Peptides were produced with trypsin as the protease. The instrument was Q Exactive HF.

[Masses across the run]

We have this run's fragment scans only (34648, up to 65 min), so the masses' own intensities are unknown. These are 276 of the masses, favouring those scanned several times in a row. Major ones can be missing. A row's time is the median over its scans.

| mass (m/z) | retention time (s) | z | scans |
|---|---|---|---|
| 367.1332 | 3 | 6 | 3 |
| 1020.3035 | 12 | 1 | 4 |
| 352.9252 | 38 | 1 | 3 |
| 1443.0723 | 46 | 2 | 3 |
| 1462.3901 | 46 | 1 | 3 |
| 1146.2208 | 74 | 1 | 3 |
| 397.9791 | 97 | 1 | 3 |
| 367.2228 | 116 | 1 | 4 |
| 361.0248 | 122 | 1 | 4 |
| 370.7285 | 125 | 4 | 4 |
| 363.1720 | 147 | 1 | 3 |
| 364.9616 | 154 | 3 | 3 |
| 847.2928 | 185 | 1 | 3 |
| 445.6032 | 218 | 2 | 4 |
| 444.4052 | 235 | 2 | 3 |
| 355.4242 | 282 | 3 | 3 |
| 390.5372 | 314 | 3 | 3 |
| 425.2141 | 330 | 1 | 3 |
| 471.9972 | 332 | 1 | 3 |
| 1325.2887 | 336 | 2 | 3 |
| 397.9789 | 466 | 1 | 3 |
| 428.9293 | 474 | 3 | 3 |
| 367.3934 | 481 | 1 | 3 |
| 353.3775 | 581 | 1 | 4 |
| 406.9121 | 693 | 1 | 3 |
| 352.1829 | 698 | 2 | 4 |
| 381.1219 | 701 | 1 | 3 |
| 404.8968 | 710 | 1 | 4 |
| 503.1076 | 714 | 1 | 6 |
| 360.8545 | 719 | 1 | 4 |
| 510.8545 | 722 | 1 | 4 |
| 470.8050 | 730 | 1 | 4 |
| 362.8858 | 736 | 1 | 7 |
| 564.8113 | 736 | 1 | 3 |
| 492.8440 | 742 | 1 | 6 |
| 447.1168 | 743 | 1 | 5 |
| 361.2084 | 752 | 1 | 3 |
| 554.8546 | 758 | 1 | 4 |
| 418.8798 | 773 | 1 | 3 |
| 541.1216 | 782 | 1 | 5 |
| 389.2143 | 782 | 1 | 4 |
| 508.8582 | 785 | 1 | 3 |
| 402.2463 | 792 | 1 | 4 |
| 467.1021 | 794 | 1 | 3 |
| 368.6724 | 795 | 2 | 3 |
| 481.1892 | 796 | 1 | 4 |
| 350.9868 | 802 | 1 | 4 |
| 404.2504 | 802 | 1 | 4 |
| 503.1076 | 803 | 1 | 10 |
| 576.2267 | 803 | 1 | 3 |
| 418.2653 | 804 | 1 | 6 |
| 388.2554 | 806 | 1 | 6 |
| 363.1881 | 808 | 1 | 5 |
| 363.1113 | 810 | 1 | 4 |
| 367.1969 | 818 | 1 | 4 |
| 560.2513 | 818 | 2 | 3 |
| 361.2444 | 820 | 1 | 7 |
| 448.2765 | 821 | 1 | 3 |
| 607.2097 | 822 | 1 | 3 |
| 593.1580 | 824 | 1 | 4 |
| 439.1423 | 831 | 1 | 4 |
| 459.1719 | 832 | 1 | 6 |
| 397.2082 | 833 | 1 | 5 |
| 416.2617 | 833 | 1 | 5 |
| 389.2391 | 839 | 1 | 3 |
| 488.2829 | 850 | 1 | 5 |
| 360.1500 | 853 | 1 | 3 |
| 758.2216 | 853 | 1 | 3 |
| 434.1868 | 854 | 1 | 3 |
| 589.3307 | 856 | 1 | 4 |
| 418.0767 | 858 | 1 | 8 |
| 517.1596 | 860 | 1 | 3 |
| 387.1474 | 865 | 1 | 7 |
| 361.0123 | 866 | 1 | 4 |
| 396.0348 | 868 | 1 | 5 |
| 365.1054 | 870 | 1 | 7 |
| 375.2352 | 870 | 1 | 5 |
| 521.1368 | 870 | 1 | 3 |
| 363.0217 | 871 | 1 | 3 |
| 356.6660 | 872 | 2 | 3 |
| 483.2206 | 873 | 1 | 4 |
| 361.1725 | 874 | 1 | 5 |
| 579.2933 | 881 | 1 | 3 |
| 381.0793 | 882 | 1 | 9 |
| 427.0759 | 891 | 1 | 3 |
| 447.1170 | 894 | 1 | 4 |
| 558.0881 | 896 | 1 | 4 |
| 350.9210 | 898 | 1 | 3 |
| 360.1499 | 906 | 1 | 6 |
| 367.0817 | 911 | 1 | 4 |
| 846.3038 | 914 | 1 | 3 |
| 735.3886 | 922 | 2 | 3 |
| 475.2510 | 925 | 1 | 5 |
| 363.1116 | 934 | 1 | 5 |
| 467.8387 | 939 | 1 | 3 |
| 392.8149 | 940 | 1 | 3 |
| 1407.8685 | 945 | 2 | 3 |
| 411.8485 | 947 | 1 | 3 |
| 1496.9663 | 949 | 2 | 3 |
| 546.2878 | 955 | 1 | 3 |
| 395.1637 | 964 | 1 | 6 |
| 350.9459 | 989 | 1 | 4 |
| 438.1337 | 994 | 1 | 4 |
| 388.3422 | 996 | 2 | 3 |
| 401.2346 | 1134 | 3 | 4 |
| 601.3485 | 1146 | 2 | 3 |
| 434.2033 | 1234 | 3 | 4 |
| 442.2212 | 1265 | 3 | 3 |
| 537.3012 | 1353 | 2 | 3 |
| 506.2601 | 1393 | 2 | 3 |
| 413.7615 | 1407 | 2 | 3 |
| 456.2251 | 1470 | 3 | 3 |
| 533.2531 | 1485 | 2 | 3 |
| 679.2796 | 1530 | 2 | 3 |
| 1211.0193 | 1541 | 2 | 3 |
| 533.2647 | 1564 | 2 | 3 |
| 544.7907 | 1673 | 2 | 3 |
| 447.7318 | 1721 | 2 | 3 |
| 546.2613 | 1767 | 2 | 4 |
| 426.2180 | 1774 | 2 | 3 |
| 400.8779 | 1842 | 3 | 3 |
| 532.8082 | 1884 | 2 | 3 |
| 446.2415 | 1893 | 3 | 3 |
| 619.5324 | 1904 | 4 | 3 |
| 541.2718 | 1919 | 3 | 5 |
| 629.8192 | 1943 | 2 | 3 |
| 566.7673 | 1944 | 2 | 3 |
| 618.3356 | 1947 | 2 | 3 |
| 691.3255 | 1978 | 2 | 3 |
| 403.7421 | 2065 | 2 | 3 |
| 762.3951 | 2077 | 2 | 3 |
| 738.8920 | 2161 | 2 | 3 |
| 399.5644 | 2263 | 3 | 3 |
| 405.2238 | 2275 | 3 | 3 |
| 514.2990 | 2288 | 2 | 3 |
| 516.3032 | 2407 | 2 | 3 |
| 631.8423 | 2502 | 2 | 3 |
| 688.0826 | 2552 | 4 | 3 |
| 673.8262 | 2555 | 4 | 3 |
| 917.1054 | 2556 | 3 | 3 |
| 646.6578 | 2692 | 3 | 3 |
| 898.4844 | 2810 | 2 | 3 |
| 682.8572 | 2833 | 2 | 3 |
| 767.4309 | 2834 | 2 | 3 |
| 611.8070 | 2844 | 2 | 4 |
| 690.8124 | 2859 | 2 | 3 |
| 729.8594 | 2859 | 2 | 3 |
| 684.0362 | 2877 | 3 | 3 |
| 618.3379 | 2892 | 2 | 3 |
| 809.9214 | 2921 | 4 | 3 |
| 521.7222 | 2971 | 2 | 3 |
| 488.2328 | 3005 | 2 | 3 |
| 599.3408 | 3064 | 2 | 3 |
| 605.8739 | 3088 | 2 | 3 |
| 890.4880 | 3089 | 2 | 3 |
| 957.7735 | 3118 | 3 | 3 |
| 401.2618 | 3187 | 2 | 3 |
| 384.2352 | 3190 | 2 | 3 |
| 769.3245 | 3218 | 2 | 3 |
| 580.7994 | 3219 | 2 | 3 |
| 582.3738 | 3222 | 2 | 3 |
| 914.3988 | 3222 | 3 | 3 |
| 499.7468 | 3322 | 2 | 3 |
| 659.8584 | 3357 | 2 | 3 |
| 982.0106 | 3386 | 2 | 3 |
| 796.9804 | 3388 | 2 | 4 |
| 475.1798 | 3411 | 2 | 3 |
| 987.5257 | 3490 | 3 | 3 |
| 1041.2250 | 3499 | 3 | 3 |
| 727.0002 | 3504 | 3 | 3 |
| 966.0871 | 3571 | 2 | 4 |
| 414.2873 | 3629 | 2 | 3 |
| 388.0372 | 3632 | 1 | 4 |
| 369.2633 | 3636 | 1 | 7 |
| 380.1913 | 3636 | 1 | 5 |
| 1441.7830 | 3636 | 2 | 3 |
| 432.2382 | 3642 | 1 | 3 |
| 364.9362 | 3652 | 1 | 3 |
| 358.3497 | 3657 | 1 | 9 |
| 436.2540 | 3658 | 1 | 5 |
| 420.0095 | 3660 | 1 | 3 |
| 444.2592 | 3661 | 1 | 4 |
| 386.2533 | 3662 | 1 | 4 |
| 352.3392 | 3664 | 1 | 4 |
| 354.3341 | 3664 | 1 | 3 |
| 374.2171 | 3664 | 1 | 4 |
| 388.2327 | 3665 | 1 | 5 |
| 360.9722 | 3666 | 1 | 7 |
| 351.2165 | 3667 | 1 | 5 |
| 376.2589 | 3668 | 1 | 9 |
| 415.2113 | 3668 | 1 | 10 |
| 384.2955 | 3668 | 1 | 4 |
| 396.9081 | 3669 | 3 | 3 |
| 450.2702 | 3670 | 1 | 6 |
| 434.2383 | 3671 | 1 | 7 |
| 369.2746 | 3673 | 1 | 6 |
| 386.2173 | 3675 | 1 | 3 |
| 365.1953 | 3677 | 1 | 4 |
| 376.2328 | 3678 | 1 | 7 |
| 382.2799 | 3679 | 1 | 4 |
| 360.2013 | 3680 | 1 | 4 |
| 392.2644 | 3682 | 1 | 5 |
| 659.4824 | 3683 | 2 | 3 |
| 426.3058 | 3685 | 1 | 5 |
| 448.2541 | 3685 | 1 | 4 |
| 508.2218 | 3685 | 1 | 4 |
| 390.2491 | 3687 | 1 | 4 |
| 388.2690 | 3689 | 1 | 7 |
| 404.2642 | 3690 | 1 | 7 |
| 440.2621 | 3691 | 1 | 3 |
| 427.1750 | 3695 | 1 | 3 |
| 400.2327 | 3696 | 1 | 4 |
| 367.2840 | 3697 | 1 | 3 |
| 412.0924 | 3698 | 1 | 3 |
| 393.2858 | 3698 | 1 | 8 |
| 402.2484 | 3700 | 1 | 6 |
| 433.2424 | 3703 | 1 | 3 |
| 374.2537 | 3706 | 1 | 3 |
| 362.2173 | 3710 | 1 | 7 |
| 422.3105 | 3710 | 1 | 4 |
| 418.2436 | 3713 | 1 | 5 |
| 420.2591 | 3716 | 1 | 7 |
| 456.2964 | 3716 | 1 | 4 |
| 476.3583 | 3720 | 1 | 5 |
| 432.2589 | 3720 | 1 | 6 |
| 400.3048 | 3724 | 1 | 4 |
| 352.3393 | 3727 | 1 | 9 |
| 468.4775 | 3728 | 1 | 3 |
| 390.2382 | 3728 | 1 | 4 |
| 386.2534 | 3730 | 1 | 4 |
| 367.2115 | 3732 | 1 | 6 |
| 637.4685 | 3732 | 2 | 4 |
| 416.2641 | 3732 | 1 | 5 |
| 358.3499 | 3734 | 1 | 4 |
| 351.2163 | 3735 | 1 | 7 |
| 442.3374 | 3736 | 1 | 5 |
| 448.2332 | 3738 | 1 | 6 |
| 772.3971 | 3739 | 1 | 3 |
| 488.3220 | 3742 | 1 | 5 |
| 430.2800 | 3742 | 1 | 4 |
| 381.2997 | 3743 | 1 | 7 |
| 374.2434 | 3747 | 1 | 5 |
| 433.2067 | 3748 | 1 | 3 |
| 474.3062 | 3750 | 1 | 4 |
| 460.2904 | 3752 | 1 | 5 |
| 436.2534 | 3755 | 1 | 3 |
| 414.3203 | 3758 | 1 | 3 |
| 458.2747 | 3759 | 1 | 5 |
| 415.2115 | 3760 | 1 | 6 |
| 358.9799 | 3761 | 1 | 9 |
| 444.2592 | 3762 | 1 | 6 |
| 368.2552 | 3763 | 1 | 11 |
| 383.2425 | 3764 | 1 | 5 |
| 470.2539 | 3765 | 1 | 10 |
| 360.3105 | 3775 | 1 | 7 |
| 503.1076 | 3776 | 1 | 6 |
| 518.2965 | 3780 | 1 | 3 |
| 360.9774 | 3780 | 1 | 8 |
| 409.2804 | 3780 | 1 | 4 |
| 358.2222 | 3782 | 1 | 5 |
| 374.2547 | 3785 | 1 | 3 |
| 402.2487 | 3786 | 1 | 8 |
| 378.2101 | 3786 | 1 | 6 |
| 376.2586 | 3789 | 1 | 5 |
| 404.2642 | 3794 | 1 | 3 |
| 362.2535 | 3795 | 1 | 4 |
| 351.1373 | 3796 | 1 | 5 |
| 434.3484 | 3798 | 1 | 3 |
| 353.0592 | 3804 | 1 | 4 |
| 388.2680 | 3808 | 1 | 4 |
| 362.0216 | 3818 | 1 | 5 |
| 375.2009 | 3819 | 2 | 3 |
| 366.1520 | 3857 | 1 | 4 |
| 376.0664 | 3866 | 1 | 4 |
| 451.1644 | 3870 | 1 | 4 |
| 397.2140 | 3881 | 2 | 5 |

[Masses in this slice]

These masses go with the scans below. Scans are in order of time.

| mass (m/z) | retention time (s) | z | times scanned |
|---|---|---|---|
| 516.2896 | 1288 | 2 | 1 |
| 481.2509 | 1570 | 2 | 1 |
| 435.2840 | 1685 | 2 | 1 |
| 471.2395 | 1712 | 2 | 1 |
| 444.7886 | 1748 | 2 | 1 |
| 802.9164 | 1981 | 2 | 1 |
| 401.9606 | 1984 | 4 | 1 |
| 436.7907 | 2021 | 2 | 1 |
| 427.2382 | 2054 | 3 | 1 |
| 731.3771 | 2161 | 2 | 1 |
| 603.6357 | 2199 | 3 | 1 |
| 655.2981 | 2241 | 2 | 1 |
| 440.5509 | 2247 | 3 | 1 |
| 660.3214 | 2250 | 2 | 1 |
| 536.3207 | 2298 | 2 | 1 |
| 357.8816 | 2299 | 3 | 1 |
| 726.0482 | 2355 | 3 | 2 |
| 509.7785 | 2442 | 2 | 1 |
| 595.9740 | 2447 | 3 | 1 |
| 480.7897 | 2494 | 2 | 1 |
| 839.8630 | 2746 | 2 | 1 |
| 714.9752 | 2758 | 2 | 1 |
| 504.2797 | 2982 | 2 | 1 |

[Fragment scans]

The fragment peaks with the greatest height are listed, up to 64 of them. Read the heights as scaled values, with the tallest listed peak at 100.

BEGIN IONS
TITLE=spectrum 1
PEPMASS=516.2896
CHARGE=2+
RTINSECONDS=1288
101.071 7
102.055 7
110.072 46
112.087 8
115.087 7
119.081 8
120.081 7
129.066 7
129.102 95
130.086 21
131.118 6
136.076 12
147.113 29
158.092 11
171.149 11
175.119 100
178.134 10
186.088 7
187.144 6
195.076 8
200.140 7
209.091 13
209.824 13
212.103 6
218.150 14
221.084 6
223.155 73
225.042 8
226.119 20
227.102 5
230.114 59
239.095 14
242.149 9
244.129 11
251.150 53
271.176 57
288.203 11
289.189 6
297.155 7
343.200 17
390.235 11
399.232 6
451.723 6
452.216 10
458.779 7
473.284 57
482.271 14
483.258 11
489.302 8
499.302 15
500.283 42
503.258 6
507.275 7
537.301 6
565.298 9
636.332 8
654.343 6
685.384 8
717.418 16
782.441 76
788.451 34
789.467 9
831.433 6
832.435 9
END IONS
Identified fragments: [(129.102, "y_1-H2O"), (130.086, "y_1-NH3"), (147.113, "y_1"), (200.140, "y_2-H2O"), (218.150, "y_2"), (226.119, "b_2-H2O"), (227.102, "b_2-NH3"), (244.129, "b_2"), (271.176, "y_3-H2O"), (289.189, "y_3"), (297.155, "b_3-H2O"), (390.235, "y_4"), (458.779, "y_9²⁺"), (489.302, "y_5"), (717.418, "y_7"), (788.451, "y_8")]
Interpretation: DKADIVTAAK (confidence 0.99)

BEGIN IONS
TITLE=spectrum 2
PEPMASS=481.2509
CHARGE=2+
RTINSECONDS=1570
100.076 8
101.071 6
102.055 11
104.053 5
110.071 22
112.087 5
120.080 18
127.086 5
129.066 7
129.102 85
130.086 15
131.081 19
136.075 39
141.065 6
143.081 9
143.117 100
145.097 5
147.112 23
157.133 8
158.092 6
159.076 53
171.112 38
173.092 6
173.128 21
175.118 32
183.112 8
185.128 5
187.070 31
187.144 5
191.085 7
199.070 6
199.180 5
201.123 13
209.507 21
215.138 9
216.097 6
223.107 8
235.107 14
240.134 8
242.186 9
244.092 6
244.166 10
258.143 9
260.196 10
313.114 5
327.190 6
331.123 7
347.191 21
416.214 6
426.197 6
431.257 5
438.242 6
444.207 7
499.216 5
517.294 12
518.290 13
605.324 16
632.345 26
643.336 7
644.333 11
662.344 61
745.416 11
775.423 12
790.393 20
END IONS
Identified fragments: [(129.102, "y_1-H2O"), (130.086, "y_1-NH3"), (147.112, "y_1"), (159.076, "a_2"), (187.070, "b_2"), (240.134, "int(LGS-H2O)"), (242.186, "y_2-H2O"), (258.143, "int(LGS)"), (260.196, "y_2"), (416.214, "a_5"), (426.197, "b_5-H2O"), (431.257, "y_4"), (444.207, "b_5"), (518.290, "y_5"), (605.324, "y_6"), (644.333, "y_7-H2O"), (662.344, "y_7"), (775.423, "y_8")]
Interpretation: DALGSSGNLK (confidence 0.99)

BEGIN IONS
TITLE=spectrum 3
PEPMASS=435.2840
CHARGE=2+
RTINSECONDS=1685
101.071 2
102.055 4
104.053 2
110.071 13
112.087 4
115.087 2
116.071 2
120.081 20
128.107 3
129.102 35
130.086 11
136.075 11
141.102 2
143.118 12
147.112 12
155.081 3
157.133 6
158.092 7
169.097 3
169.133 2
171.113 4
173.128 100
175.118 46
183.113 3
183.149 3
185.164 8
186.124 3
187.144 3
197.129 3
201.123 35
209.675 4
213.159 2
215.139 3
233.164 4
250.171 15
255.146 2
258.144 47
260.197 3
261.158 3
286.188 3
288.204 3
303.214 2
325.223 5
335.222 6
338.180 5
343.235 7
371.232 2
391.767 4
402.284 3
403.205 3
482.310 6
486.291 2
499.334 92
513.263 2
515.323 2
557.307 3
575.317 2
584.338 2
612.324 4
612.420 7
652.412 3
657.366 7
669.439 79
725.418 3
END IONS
Identified fragments: [(112.087, "R-NH3 immonium"), (143.118, "int(LG-CO)"), (158.092, "y_1-NH3"), (169.133, "int(PV-CO)"), (171.113, "int(LG)"), (173.128, "a_2"), (175.118, "y_1"), (183.113, "b_2-H2O"), (197.129, "int(PV)"), (201.123, "b_2"), (250.171, "y_4²⁺"), (258.144, "b_3"), (286.188, "y_2-NH3"), (303.214, "y_2"), (325.223, "int(PVK)"), (335.222, "y_6²⁺"), (343.235, "a_4"), (371.232, "b_4"), (391.767, "y_7²⁺"), (402.284, "y_3"), (482.310, "y_4-NH3"), (499.334, "y_4"), (612.420, "y_5"), (652.412, "y_6-NH3"), (669.439, "y_6")]
Interpretation: SLGLPVKR (confidence 0.99)

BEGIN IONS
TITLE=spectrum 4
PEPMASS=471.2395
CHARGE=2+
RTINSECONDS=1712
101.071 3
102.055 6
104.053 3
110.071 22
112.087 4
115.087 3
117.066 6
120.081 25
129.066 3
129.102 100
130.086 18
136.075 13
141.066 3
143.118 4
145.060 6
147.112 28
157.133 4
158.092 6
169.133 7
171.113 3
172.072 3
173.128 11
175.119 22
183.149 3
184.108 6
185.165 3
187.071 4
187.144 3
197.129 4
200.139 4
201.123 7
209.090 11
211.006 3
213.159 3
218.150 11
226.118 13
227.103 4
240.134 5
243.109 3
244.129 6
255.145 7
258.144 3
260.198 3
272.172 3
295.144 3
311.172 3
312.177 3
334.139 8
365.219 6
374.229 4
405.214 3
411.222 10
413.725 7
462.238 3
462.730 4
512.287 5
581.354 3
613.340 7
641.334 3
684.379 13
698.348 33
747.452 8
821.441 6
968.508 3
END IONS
Identified fragments: [(102.055, "E immonium"), (120.081, "F immonium"), (129.102, "y_1-H2O"), (130.086, "y_1-NH3"), (147.112, "y_1"), (200.139, "y_2-H2O"), (201.123, "y_2-NH3"), (218.150, "y_2"), (226.118, "b_2-H2O"), (227.103, "b_2-NH3"), (244.129, "b_2"), (334.139, "int(GEF)"), (365.219, "y_3"), (405.214, "y_7-NH3²⁺"), (413.725, "y_7²⁺"), (462.238, "parent-H2O²⁺"), (462.730, "parent-NH3²⁺"), (512.287, "y_4"), (641.334, "y_5"), (698.348, "y_6")]
Interpretation: DKGEFFAK (confidence 0.99)

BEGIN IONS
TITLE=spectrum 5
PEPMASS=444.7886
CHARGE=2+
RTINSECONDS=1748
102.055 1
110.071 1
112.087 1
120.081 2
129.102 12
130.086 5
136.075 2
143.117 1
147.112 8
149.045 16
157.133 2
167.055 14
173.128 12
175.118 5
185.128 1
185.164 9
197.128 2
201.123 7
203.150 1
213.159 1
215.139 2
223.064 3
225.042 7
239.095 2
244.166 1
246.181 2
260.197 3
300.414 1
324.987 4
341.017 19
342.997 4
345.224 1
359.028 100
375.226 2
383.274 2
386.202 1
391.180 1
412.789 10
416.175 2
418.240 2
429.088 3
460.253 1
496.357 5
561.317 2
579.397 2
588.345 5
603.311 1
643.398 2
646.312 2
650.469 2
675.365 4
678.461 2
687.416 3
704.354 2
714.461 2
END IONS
Identified fragments: [(112.087, "R-NH3 immonium"), (129.102, "y_1-H2O"), (130.086, "y_1-NH3"), (147.112, "y_1"), (246.181, "y_2"), (383.274, "b_3"), (412.789, "parent-CH4SO²⁺"), (496.357, "b_4"), (579.397, "b_5-CH4SO"), (643.398, "b_5"), (678.461, "b_6-CH4SO")]
Interpretation: RILLM[Oxidation]VK (confidence 0.90)

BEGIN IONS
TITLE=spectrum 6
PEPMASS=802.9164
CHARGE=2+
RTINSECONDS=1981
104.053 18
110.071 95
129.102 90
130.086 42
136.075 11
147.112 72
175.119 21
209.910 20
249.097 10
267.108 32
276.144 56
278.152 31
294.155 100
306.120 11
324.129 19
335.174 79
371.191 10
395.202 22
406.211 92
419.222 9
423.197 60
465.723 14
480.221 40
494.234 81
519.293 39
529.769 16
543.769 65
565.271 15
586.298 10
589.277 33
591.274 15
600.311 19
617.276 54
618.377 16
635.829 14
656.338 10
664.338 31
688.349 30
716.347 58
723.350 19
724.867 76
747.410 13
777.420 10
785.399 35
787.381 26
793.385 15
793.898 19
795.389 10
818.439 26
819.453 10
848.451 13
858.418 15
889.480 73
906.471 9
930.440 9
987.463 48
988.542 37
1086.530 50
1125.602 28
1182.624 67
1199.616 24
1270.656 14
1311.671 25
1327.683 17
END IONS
Identified fragments: [(104.053, "M immonium"), (110.071, "H immonium"), (129.102, "a_2"), (130.086, "y_1-NH3"), (147.112, "y_1"), (249.097, "int(HE-H2O)"), (267.108, "int(HE)"), (276.144, "b_3-H2O"), (278.152, "y_2"), (294.155, "b_3"), (306.120, "int(HEG-H2O)"), (324.129, "int(HEG)"), (335.174, "y_3"), (371.191, "int(VAAE)"), (395.202, "a_4"), (406.211, "y_4"), (423.197, "b_4"), (480.221, "b_5"), (494.234, "b_10²⁺"), (519.293, "y_5"), (543.769, "b_11²⁺"), (600.311, "b_12²⁺"), (617.276, "b_6"), (635.829, "b_13²⁺"), (656.338, "y_13²⁺"), (664.338, "b_14²⁺"), (688.349, "a_7"), (716.347, "b_7"), (724.867, "y_14²⁺"), (747.410, "y_7"), (787.381, "b_8"), (793.898, "parent-H2O²⁺"), (818.439, "y_8"), (858.418, "b_9"), (889.480, "y_9"), (987.463, "b_10"), (988.542, "y_10"), (1086.530, "b_11"), (1125.602, "y_11"), (1182.624, "y_12"), (1199.616, "b_12"), (1270.656, "b_13"), (1311.671, "y_13"), (1327.683, "b_14")]
Interpretation: GVHEGHVAAEVIAGMK (confidence 0.99)

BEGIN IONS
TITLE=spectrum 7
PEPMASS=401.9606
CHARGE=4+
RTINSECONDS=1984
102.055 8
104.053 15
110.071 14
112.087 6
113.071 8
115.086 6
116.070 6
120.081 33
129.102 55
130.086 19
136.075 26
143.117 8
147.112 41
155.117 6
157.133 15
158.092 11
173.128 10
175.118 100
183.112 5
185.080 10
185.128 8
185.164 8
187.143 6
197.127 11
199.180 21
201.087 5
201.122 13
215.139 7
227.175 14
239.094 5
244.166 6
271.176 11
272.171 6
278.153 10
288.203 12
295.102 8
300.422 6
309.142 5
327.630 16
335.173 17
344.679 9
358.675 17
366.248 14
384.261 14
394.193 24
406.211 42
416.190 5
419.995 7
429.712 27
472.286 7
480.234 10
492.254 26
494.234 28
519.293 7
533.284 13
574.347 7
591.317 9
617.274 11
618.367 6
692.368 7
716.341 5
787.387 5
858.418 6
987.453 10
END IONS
The same neutral mass as scan 6, at another charge and at about the same time. The peaks in common include that scan's b_9, b_10, b_10²⁺, y_1, y_2, y_3, y_4 and y_5.
Identified fragments: [(102.055, "E immonium"), (104.053, "M immonium"), (110.071, "H immonium"), (129.102, "a_2"), (130.086, "y_1-NH3"), (147.112, "y_1"), (157.133, "int(IA-CO)"), (185.128, "int(IA)"), (201.087, "int(AE)"), (278.153, "y_2"), (309.142, "b_6²⁺"), (335.173, "y_3"), (358.675, "b_7²⁺"), (394.193, "b_8²⁺"), (406.211, "y_4"), (429.712, "b_9²⁺"), (494.234, "b_10²⁺"), (519.293, "y_5"), (617.274, "b_6"), (618.367, "y_6"), (716.341, "b_7"), (787.387, "b_8"), (858.418, "b_9"), (987.453, "b_10")]
Interpretation: GVHEGHVAAEVIAGMK (confidence 0.99)

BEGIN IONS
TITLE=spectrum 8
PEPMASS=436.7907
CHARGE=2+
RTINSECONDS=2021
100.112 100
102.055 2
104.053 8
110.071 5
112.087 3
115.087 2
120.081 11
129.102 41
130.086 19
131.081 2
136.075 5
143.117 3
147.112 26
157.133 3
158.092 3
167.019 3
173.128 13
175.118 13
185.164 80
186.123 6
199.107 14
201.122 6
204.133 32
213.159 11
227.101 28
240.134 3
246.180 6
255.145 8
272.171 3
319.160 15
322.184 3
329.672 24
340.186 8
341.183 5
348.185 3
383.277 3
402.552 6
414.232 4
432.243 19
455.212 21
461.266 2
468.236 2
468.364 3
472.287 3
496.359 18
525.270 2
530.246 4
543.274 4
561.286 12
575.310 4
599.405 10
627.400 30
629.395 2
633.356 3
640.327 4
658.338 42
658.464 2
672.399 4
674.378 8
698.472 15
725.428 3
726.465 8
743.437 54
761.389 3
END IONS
Compared with scan 5, this peptide measures about 16.00 Da lighter. The peaks in common include scan 5's b_3, b_4, y_1 and y_2. Moved by the same mass: scan 5's b_5 to 627.400.
Identified fragments: [(104.053, "M immonium"), (112.087, "R-NH3 immonium"), (129.102, "y_1-H2O"), (130.086, "y_1-NH3"), (147.112, "y_1"), (246.180, "y_2"), (383.277, "b_3"), (468.364, "a_4"), (496.359, "b_4"), (599.405, "a_5"), (627.400, "b_5"), (698.472, "a_6"), (726.465, "b_6")]
Interpretation: RILLMVK (confidence 0.85); alternatively anything else (confidence 0.15)

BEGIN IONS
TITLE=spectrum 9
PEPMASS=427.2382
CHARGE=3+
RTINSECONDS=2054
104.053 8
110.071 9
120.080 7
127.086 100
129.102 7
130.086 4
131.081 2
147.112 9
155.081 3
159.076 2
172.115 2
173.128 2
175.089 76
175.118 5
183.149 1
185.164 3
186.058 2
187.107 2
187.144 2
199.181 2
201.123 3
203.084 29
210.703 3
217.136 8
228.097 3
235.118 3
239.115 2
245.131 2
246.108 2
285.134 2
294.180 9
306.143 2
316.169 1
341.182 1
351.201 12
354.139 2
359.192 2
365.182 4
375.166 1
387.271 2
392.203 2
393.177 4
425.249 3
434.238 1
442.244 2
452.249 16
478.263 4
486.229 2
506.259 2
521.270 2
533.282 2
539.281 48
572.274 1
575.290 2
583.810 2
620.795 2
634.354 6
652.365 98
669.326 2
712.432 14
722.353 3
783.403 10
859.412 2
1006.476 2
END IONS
Identified fragments: [(110.071, "H immonium"), (175.118, "y_1"), (187.144, "a_2"), (387.271, "y_3"), (425.249, "y_7²⁺"), (533.282, "y_9²⁺"), (575.290, "y_10-NH3²⁺"), (583.810, "y_10²⁺"), (712.432, "y_6")]
Interpretation: LTTDHPIDLVR (confidence 0.90)

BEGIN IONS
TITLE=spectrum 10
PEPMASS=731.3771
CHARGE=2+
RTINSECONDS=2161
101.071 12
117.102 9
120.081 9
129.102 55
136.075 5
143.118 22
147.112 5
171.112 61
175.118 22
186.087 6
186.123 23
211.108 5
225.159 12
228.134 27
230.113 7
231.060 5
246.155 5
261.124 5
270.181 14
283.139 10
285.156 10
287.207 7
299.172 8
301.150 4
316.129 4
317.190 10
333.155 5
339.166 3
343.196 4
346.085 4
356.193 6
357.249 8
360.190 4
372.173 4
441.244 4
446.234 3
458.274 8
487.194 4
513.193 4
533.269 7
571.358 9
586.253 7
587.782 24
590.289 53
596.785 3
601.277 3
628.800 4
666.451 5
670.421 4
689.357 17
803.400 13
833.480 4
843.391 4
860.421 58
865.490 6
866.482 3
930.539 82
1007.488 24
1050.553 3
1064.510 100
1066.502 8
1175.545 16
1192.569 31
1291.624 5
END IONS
Identified fragments: [(101.071, "Q immonium"), (120.081, "F immonium"), (143.118, "a_2"), (171.112, "b_2"), (175.118, "y_1"), (186.087, "int(QG)"), (228.134, "int(VQ)"), (246.155, "y_2"), (270.181, "b_3"), (285.156, "int(VQG)"), (299.172, "int(AVQ)"), (317.190, "y_3"), (333.155, "int(QGF)"), (356.193, "int(AVQG)"), (446.234, "y_4"), (533.269, "y_5"), (587.782, "y_12-H2O²⁺"), (590.289, "y_6"), (596.785, "y_12²⁺"), (689.357, "y_7"), (803.400, "y_8"), (843.391, "y_9-NH3"), (860.421, "y_9"), (1007.488, "y_10"), (1064.510, "y_11"), (1175.545, "y_12-NH3"), (1192.569, "y_12")]
Interpretation: VAVQGFGNVGSEAAR (confidence 0.99)

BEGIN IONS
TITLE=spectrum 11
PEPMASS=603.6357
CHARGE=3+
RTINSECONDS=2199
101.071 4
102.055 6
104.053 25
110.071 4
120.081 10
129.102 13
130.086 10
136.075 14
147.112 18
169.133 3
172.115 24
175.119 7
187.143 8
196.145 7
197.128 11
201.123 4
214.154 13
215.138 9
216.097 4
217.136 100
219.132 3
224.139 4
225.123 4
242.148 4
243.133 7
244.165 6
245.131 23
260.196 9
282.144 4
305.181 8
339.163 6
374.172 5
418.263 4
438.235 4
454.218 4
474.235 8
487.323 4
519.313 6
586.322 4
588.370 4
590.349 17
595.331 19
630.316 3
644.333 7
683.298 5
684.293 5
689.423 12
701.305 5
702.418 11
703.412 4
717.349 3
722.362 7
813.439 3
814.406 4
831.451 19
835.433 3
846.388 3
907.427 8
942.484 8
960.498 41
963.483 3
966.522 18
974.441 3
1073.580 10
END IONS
Identified fragments: [(101.071, "Q immonium"), (102.055, "E immonium"), (110.071, "H immonium"), (120.081, "F immonium"), (129.102, "y_1-H2O"), (130.086, "y_1-NH3"), (147.112, "y_1"), (438.235, "y_4"), (630.316, "b_6"), (717.349, "b_7"), (722.362, "y_6"), (835.433, "y_7"), (846.388, "b_8"), (963.483, "y_8"), (974.441, "b_9")]
Interpretation: RDSLTGSEQIFHSGFK (confidence 0.90)
Likely interfering peptide: QLGGYVATIGTK (2+), giving b_2 242.148, y_3 305.181, y_4 418.263, y_5 519.313, y_6 590.349, y_10 966.522

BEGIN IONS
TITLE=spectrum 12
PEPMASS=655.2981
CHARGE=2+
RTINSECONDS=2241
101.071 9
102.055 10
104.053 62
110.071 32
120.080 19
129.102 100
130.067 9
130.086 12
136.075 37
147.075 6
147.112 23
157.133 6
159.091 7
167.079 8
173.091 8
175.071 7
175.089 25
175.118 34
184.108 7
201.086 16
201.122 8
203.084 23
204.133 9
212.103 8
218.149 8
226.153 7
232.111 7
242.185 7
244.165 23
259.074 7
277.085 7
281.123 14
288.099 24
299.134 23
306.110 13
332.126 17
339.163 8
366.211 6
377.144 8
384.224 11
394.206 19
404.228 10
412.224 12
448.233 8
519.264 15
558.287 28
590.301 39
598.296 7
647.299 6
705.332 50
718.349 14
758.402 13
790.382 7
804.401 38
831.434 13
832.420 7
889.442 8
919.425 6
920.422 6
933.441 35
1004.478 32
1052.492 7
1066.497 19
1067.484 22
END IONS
Identified fragments: [(101.071, "Q immonium"), (102.055, "E immonium"), (104.053, "M immonium"), (129.102, "y_1-H2O"), (130.086, "y_1-NH3"), (147.112, "y_1"), (159.091, "W immonium"), (175.089, "a_2"), (201.122, "y_2-NH3"), (203.084, "b_2"), (218.149, "y_2"), (332.126, "b_3"), (404.228, "y_3"), (718.349, "y_6"), (831.434, "y_7")]
Interpretation: MAEM[Oxidation]IQADWAK (confidence 0.99)

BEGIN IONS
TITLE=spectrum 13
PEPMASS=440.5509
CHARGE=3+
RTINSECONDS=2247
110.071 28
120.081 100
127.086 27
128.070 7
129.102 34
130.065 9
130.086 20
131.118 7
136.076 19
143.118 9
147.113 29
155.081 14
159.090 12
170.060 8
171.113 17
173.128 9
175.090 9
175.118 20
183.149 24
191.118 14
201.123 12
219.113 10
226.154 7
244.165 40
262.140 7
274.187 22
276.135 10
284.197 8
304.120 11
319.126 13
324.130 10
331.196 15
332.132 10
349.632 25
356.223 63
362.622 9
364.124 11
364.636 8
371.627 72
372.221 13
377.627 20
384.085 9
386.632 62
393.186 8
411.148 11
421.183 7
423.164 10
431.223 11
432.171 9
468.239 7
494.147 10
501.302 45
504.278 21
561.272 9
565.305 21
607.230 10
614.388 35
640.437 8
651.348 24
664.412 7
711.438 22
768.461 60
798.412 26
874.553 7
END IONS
Identified fragments: [(110.071, "H immonium"), (120.081, "F immonium"), (171.113, "a_2"), (175.118, "y_1"), (274.187, "y_2"), (324.130, "int(DAH)"), (421.183, "int(PDAH)"), (468.239, "y_7²⁺"), (504.278, "y_4"), (561.272, "y_9²⁺"), (651.348, "y_5"), (798.412, "y_6")]
Interpretation: TPDAHFFTEVR (confidence 0.99)

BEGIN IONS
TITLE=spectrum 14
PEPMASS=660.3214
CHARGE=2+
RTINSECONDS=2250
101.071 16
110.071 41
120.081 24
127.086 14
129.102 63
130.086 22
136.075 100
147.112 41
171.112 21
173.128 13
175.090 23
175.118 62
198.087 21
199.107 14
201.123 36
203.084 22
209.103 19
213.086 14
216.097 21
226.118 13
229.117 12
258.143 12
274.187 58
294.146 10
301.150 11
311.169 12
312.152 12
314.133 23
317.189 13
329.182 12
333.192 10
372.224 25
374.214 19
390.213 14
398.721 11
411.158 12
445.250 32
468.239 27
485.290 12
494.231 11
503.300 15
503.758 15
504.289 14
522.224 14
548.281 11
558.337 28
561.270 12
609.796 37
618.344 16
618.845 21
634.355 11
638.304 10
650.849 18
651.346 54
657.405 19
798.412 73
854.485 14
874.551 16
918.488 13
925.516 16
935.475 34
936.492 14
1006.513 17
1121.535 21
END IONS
The same neutral mass as scan 13, in a different charge state and at about the same time. Recurring here: that scan's y_1, y_2, y_5, y_6, y_7²⁺ and y_9²⁺.
Identified fragments: [(110.071, "H immonium"), (120.081, "F immonium"), (171.112, "a_2"), (175.118, "y_1"), (199.107, "b_2"), (274.187, "y_2"), (314.133, "b_3"), (468.239, "y_7²⁺"), (494.231, "a_5"), (503.758, "y_8²⁺"), (522.224, "b_5"), (561.270, "y_9²⁺"), (609.796, "y_10²⁺"), (651.346, "y_5"), (798.412, "y_6"), (935.475, "y_7"), (1006.513, "y_8"), (1121.535, "y_9")]
Interpretation: TPDAHFFTEVR (confidence 0.99)
Likely interfering peptide: QSLANM[Oxidation]VLAAQR (2+), giving b_2 216.097, b_3 329.182, y_3 374.214, y_4 445.250, y_5 558.337, y_6 657.405

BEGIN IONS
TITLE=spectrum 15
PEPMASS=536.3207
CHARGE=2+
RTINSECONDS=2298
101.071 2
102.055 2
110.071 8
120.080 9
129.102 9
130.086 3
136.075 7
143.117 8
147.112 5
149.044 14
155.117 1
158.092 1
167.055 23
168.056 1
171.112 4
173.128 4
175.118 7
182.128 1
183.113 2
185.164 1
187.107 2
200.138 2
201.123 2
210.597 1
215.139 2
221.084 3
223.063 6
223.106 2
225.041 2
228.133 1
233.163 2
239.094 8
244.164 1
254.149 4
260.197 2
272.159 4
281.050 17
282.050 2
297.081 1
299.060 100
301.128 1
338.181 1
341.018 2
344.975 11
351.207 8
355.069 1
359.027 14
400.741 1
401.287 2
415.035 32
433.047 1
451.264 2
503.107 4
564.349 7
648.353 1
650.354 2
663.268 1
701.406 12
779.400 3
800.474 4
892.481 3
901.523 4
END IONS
Identified fragments: [(110.071, "H immonium"), (136.075, "Y immonium"), (143.117, "a_2"), (158.092, "y_1-NH3"), (171.112, "b_2"), (175.118, "y_1"), (244.164, "a_3"), (254.149, "b_3-H2O"), (272.159, "b_3"), (338.181, "int(TVH)"), (351.207, "y_5²⁺"), (400.741, "y_6²⁺"), (401.287, "y_3"), (451.264, "y_7²⁺"), (564.349, "y_4"), (701.406, "y_5"), (800.474, "y_6"), (901.523, "y_7")]
Interpretation: GLTVHYLLR (confidence 0.99)

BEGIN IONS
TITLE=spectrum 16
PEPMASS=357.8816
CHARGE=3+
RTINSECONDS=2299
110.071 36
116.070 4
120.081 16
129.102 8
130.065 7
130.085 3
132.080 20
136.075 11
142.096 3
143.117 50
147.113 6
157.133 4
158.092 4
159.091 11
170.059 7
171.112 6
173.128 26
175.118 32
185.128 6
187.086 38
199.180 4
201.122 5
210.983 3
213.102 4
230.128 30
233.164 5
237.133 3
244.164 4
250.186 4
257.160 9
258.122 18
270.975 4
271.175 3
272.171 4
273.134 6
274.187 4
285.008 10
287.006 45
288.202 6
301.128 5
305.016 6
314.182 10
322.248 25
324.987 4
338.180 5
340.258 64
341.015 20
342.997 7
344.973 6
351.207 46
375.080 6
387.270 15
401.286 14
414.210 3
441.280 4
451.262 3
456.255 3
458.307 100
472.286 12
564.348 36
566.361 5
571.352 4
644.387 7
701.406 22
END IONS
The same neutral mass as scan 15, at another charge and at about the same time. Shared peaks include that scan's b_2, y_1, y_3, y_4, y_5, y_5²⁺ and y_7²⁺.
Identified fragments: [(110.071, "H immonium"), (136.075, "Y immonium"), (143.117, "a_2"), (158.092, "y_1-NH3"), (171.112, "b_2"), (175.118, "y_1"), (244.164, "a_3"), (271.175, "y_2-NH3"), (288.202, "y_2"), (338.180, "int(TVH)"), (351.207, "y_5²⁺"), (401.286, "y_3"), (414.210, "int(HYL)"), (451.262, "y_7²⁺"), (564.348, "y_4"), (701.406, "y_5")]
Interpretation: GLTVHYLLR (confidence 0.99)

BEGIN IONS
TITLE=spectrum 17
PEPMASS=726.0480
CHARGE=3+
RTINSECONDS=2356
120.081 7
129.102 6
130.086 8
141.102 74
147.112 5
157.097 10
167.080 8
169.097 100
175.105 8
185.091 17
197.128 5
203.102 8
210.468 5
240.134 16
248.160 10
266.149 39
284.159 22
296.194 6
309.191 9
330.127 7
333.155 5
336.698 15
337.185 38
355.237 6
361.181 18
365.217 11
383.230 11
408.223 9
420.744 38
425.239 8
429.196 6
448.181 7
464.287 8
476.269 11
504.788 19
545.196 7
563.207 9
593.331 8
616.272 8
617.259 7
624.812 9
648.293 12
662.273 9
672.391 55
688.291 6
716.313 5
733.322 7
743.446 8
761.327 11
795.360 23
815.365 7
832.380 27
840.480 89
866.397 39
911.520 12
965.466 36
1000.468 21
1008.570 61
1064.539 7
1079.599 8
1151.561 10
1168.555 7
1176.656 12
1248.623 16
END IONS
Identified fragments: [(120.081, "F immonium"), (129.102, "y_1-H2O"), (130.086, "y_1-NH3"), (141.102, "int(AP-CO)"), (147.112, "y_1"), (169.097, "int(AP)"), (197.128, "int(PV)"), (240.134, "int(APA)"), (248.160, "y_2"), (266.149, "int(PAP)"), (296.194, "int(PVV)"), (330.127, "int(DDV)"), (333.155, "b_3"), (336.698, "y_6²⁺"), (337.185, "int(APAP)"), (365.217, "int(PAPV)"), (420.744, "y_8²⁺"), (425.239, "int(PVVE)"), (429.196, "int(DDVV)"), (448.181, "b_4"), (464.287, "int(PAPVV)"), (476.269, "y_4"), (504.788, "y_10²⁺"), (545.196, "b_5-H2O"), (563.207, "b_5"), (593.331, "int(PAPVVE)"), (662.273, "b_6"), (672.391, "y_6"), (832.380, "b_8"), (840.480, "y_8"), (911.520, "y_9"), (1000.468, "b_10"), (1008.570, "y_10"), (1079.599, "y_11"), (1168.555, "b_12"), (1176.656, "y_12")]
Interpretation: FGQDDVVAPAPAPAPAPVVETK (confidence 0.99)
Likely interfering peptide: TTPSVVAFTADGER (2+), giving b_2 203.102, y_3 361.181, y_6 648.293, y_7 795.360, y_8 866.397, y_9 965.466, y_10 1064.539, y_11 1151.561, y_12 1248.623

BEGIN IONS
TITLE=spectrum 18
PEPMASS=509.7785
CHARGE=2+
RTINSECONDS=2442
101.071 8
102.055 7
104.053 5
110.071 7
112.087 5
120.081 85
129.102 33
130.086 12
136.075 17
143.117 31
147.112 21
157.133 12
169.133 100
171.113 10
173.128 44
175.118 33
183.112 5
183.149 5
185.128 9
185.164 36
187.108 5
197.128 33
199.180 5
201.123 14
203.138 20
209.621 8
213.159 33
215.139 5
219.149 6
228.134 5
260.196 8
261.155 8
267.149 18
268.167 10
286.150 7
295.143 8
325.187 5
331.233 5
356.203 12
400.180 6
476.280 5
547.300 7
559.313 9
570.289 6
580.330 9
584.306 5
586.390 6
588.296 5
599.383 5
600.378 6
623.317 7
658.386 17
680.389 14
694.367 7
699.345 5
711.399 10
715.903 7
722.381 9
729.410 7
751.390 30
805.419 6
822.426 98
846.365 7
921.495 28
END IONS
Identified fragments: [(101.071, "Q immonium"), (104.053, "M immonium"), (112.087, "R-NH3 immonium"), (120.081, "F immonium"), (143.117, "int(VA-CO)"), (169.133, "a_2"), (171.113, "int(VA)"), (175.118, "y_1"), (197.128, "b_2"), (228.134, "int(VAG)"), (268.167, "b_3"), (286.150, "y_2-NH3"), (325.187, "b_4"), (547.300, "y_4"), (694.367, "y_5"), (751.390, "y_6"), (822.426, "y_7"), (921.495, "y_8")]
Interpretation: PVAGFMLQR (confidence 0.99)

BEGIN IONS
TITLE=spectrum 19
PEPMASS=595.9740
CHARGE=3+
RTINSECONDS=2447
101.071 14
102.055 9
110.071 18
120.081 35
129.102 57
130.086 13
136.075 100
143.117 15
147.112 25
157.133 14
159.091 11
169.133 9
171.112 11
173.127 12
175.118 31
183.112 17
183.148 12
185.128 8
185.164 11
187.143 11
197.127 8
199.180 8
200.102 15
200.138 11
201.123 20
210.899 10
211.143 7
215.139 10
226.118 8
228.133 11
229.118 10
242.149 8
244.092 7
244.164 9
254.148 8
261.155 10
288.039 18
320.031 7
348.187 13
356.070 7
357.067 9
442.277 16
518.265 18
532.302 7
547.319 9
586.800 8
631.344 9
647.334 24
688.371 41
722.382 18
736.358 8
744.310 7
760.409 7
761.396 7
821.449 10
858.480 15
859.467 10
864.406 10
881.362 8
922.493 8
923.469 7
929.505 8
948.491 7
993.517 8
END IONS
Identified fragments: [(101.071, "Q immonium"), (175.118, "y_1"), (518.265, "y_4"), (631.344, "y_5"), (688.371, "y_6"), (744.310, "b_7"), (858.480, "y_8"), (929.505, "y_9")]
Interpretation: ADINSDQIAGIGITNQR (confidence 0.90)

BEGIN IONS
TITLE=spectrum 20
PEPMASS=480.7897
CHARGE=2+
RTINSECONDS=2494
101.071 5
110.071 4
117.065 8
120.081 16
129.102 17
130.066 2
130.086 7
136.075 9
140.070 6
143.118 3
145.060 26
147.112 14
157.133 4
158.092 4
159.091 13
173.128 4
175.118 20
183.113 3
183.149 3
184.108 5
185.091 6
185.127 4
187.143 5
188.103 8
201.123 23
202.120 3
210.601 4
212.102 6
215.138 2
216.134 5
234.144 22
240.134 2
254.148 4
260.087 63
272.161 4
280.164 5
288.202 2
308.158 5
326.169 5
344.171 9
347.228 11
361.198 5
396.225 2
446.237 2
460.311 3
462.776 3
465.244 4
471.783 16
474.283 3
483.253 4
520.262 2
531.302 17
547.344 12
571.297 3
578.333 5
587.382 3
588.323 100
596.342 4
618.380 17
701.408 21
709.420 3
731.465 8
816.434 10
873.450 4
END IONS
Identified fragments: [(101.071, "a_1"), (129.102, "y_1-H2O"), (130.086, "y_1-NH3"), (147.112, "y_1"), (202.120, "a_2"), (212.102, "b_2-H2O"), (216.134, "y_2-H2O"), (234.144, "y_2"), (254.148, "int(LAS-H2O)"), (272.161, "int(LAS)"), (326.169, "b_3-NH3"), (347.228, "y_3"), (396.225, "b_4-H2O"), (460.311, "y_4"), (471.783, "parent-H2O²⁺"), (483.253, "b_5-H2O"), (547.344, "y_5"), (596.342, "b_6-H2O"), (618.380, "y_6"), (709.420, "b_7-H2O"), (731.465, "y_7")]
Interpretation: QTLASILSK (confidence 0.99)
Likely interfering peptide: SGDIGGLWR (2+), giving b_2 145.060, y_1 175.118, b_3 260.087, y_2 361.198, y_3 474.283, y_4 531.302, y_5 588.323, y_6 701.408, y_7 816.434, y_8 873.450

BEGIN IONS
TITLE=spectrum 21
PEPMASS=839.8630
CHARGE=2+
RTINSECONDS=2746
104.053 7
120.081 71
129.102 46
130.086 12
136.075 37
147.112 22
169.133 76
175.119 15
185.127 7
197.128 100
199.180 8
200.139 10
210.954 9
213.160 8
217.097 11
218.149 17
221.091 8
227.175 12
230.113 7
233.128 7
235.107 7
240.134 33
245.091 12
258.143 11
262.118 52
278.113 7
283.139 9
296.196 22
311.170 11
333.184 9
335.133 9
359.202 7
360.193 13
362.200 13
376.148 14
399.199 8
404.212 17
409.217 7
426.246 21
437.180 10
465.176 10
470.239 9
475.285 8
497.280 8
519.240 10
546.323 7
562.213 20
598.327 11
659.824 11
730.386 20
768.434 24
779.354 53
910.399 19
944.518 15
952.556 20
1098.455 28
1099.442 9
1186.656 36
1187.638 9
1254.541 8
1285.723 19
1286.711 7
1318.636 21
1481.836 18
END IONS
Identified fragments: [(104.053, "M immonium"), (120.081, "F immonium"), (129.102, "y_1-H2O"), (130.086, "y_1-NH3"), (136.075, "Y immonium"), (147.112, "y_1"), (200.139, "y_2-H2O"), (218.149, "y_2"), (245.091, "b_2-NH3"), (262.118, "b_2"), (335.133, "int(NYG)"), (376.148, "int(PYD)"), (404.212, "y_4"), (465.176, "b_4-NH3"), (519.240, "y_5"), (562.213, "int(PYDAD)"), (779.354, "y_7"), (910.399, "y_8"), (1098.455, "y_10"), (1254.541, "y_12")]
Interpretation: FNYGVGMMPYDADAK (confidence 0.99)

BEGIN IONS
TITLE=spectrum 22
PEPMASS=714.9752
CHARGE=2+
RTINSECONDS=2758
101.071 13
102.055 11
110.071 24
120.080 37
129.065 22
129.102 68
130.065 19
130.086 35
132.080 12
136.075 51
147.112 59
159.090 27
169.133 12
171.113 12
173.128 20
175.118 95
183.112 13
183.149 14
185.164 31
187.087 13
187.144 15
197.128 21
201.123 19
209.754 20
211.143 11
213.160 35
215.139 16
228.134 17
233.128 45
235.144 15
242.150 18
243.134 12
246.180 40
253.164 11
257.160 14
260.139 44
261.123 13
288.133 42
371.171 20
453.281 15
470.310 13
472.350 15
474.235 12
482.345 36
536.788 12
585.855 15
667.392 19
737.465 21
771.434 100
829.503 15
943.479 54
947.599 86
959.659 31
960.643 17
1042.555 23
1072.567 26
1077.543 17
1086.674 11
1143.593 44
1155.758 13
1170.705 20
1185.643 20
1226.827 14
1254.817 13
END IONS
Identified fragments: [(175.118, "y_1"), (185.164, "a_2"), (213.160, "b_2"), (257.160, "y_2-NH3"), (453.281, "y_4-NH3"), (470.310, "y_4"), (482.345, "b_4"), (737.465, "y_7"), (947.599, "y_9"), (1086.674, "y_10-NH3"), (1155.758, "b_11"), (1226.827, "a_12"), (1254.817, "b_12")]
Interpretation: IVIRPLPGLPVVR (confidence 0.99)

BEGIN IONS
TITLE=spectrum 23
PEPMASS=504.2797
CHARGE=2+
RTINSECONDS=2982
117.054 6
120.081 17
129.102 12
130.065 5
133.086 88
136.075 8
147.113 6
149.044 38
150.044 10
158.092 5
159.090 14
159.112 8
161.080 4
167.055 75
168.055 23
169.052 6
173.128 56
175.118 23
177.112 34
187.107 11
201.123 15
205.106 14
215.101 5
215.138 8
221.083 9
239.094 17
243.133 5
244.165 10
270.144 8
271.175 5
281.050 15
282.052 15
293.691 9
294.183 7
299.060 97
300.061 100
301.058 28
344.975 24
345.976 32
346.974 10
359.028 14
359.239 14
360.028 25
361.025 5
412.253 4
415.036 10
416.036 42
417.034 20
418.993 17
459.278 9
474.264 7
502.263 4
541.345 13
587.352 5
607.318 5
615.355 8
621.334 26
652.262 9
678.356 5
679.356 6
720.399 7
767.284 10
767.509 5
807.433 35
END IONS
Identified fragments: [(120.081, "F immonium"), (158.092, "y_1-NH3"), (173.128, "a_2"), (175.118, "y_1"), (201.123, "b_2"), (270.144, "b_3-H2O"), (271.175, "y_2-NH3"), (359.239, "y_3"), (474.264, "y_4"), (621.334, "y_5"), (720.399, "y_6"), (807.433, "y_7")]
Interpretation: SLSVFDALR (confidence 0.99)

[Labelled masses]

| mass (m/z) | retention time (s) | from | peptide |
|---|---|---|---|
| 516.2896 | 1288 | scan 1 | DKADIVTAAK |
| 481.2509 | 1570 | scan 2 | DALGSSGNLK |
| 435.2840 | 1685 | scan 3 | SLGLPVKR |
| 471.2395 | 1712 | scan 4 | DKGEFFAK |
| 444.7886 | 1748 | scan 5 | RILLM[Oxidation]VK |
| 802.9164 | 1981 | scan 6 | GVHEGHVAAEVIAGMK |
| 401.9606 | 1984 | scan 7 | GVHEGHVAAEVIAGMK |
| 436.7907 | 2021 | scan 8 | RILLMVK |
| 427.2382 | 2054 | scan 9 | LTTDHPIDLVR |
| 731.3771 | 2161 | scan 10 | VAVQGFGNVGSEAAR |
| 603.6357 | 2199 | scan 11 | RDSLTGSEQIFHSGFK |
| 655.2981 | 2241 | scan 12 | MAEM[Oxidation]IQADWAK |
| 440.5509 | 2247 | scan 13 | TPDAHFFTEVR |
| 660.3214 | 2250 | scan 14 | TPDAHFFTEVR |
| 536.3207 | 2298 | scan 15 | GLTVHYLLR |
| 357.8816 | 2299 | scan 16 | GLTVHYLLR |
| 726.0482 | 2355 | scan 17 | FGQDDVVAPAPAPAPAPVVETK |
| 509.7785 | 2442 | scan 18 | PVAGFMLQR |
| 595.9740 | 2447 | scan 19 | ADINSDQIAGIGITNQR |
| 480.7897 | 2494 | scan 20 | QTLASILSK |
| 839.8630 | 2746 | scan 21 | FNYGVGMMPYDADAK |
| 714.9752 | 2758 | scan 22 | IVIRPLPGLPVVR |
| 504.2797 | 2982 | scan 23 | SLSVFDALR |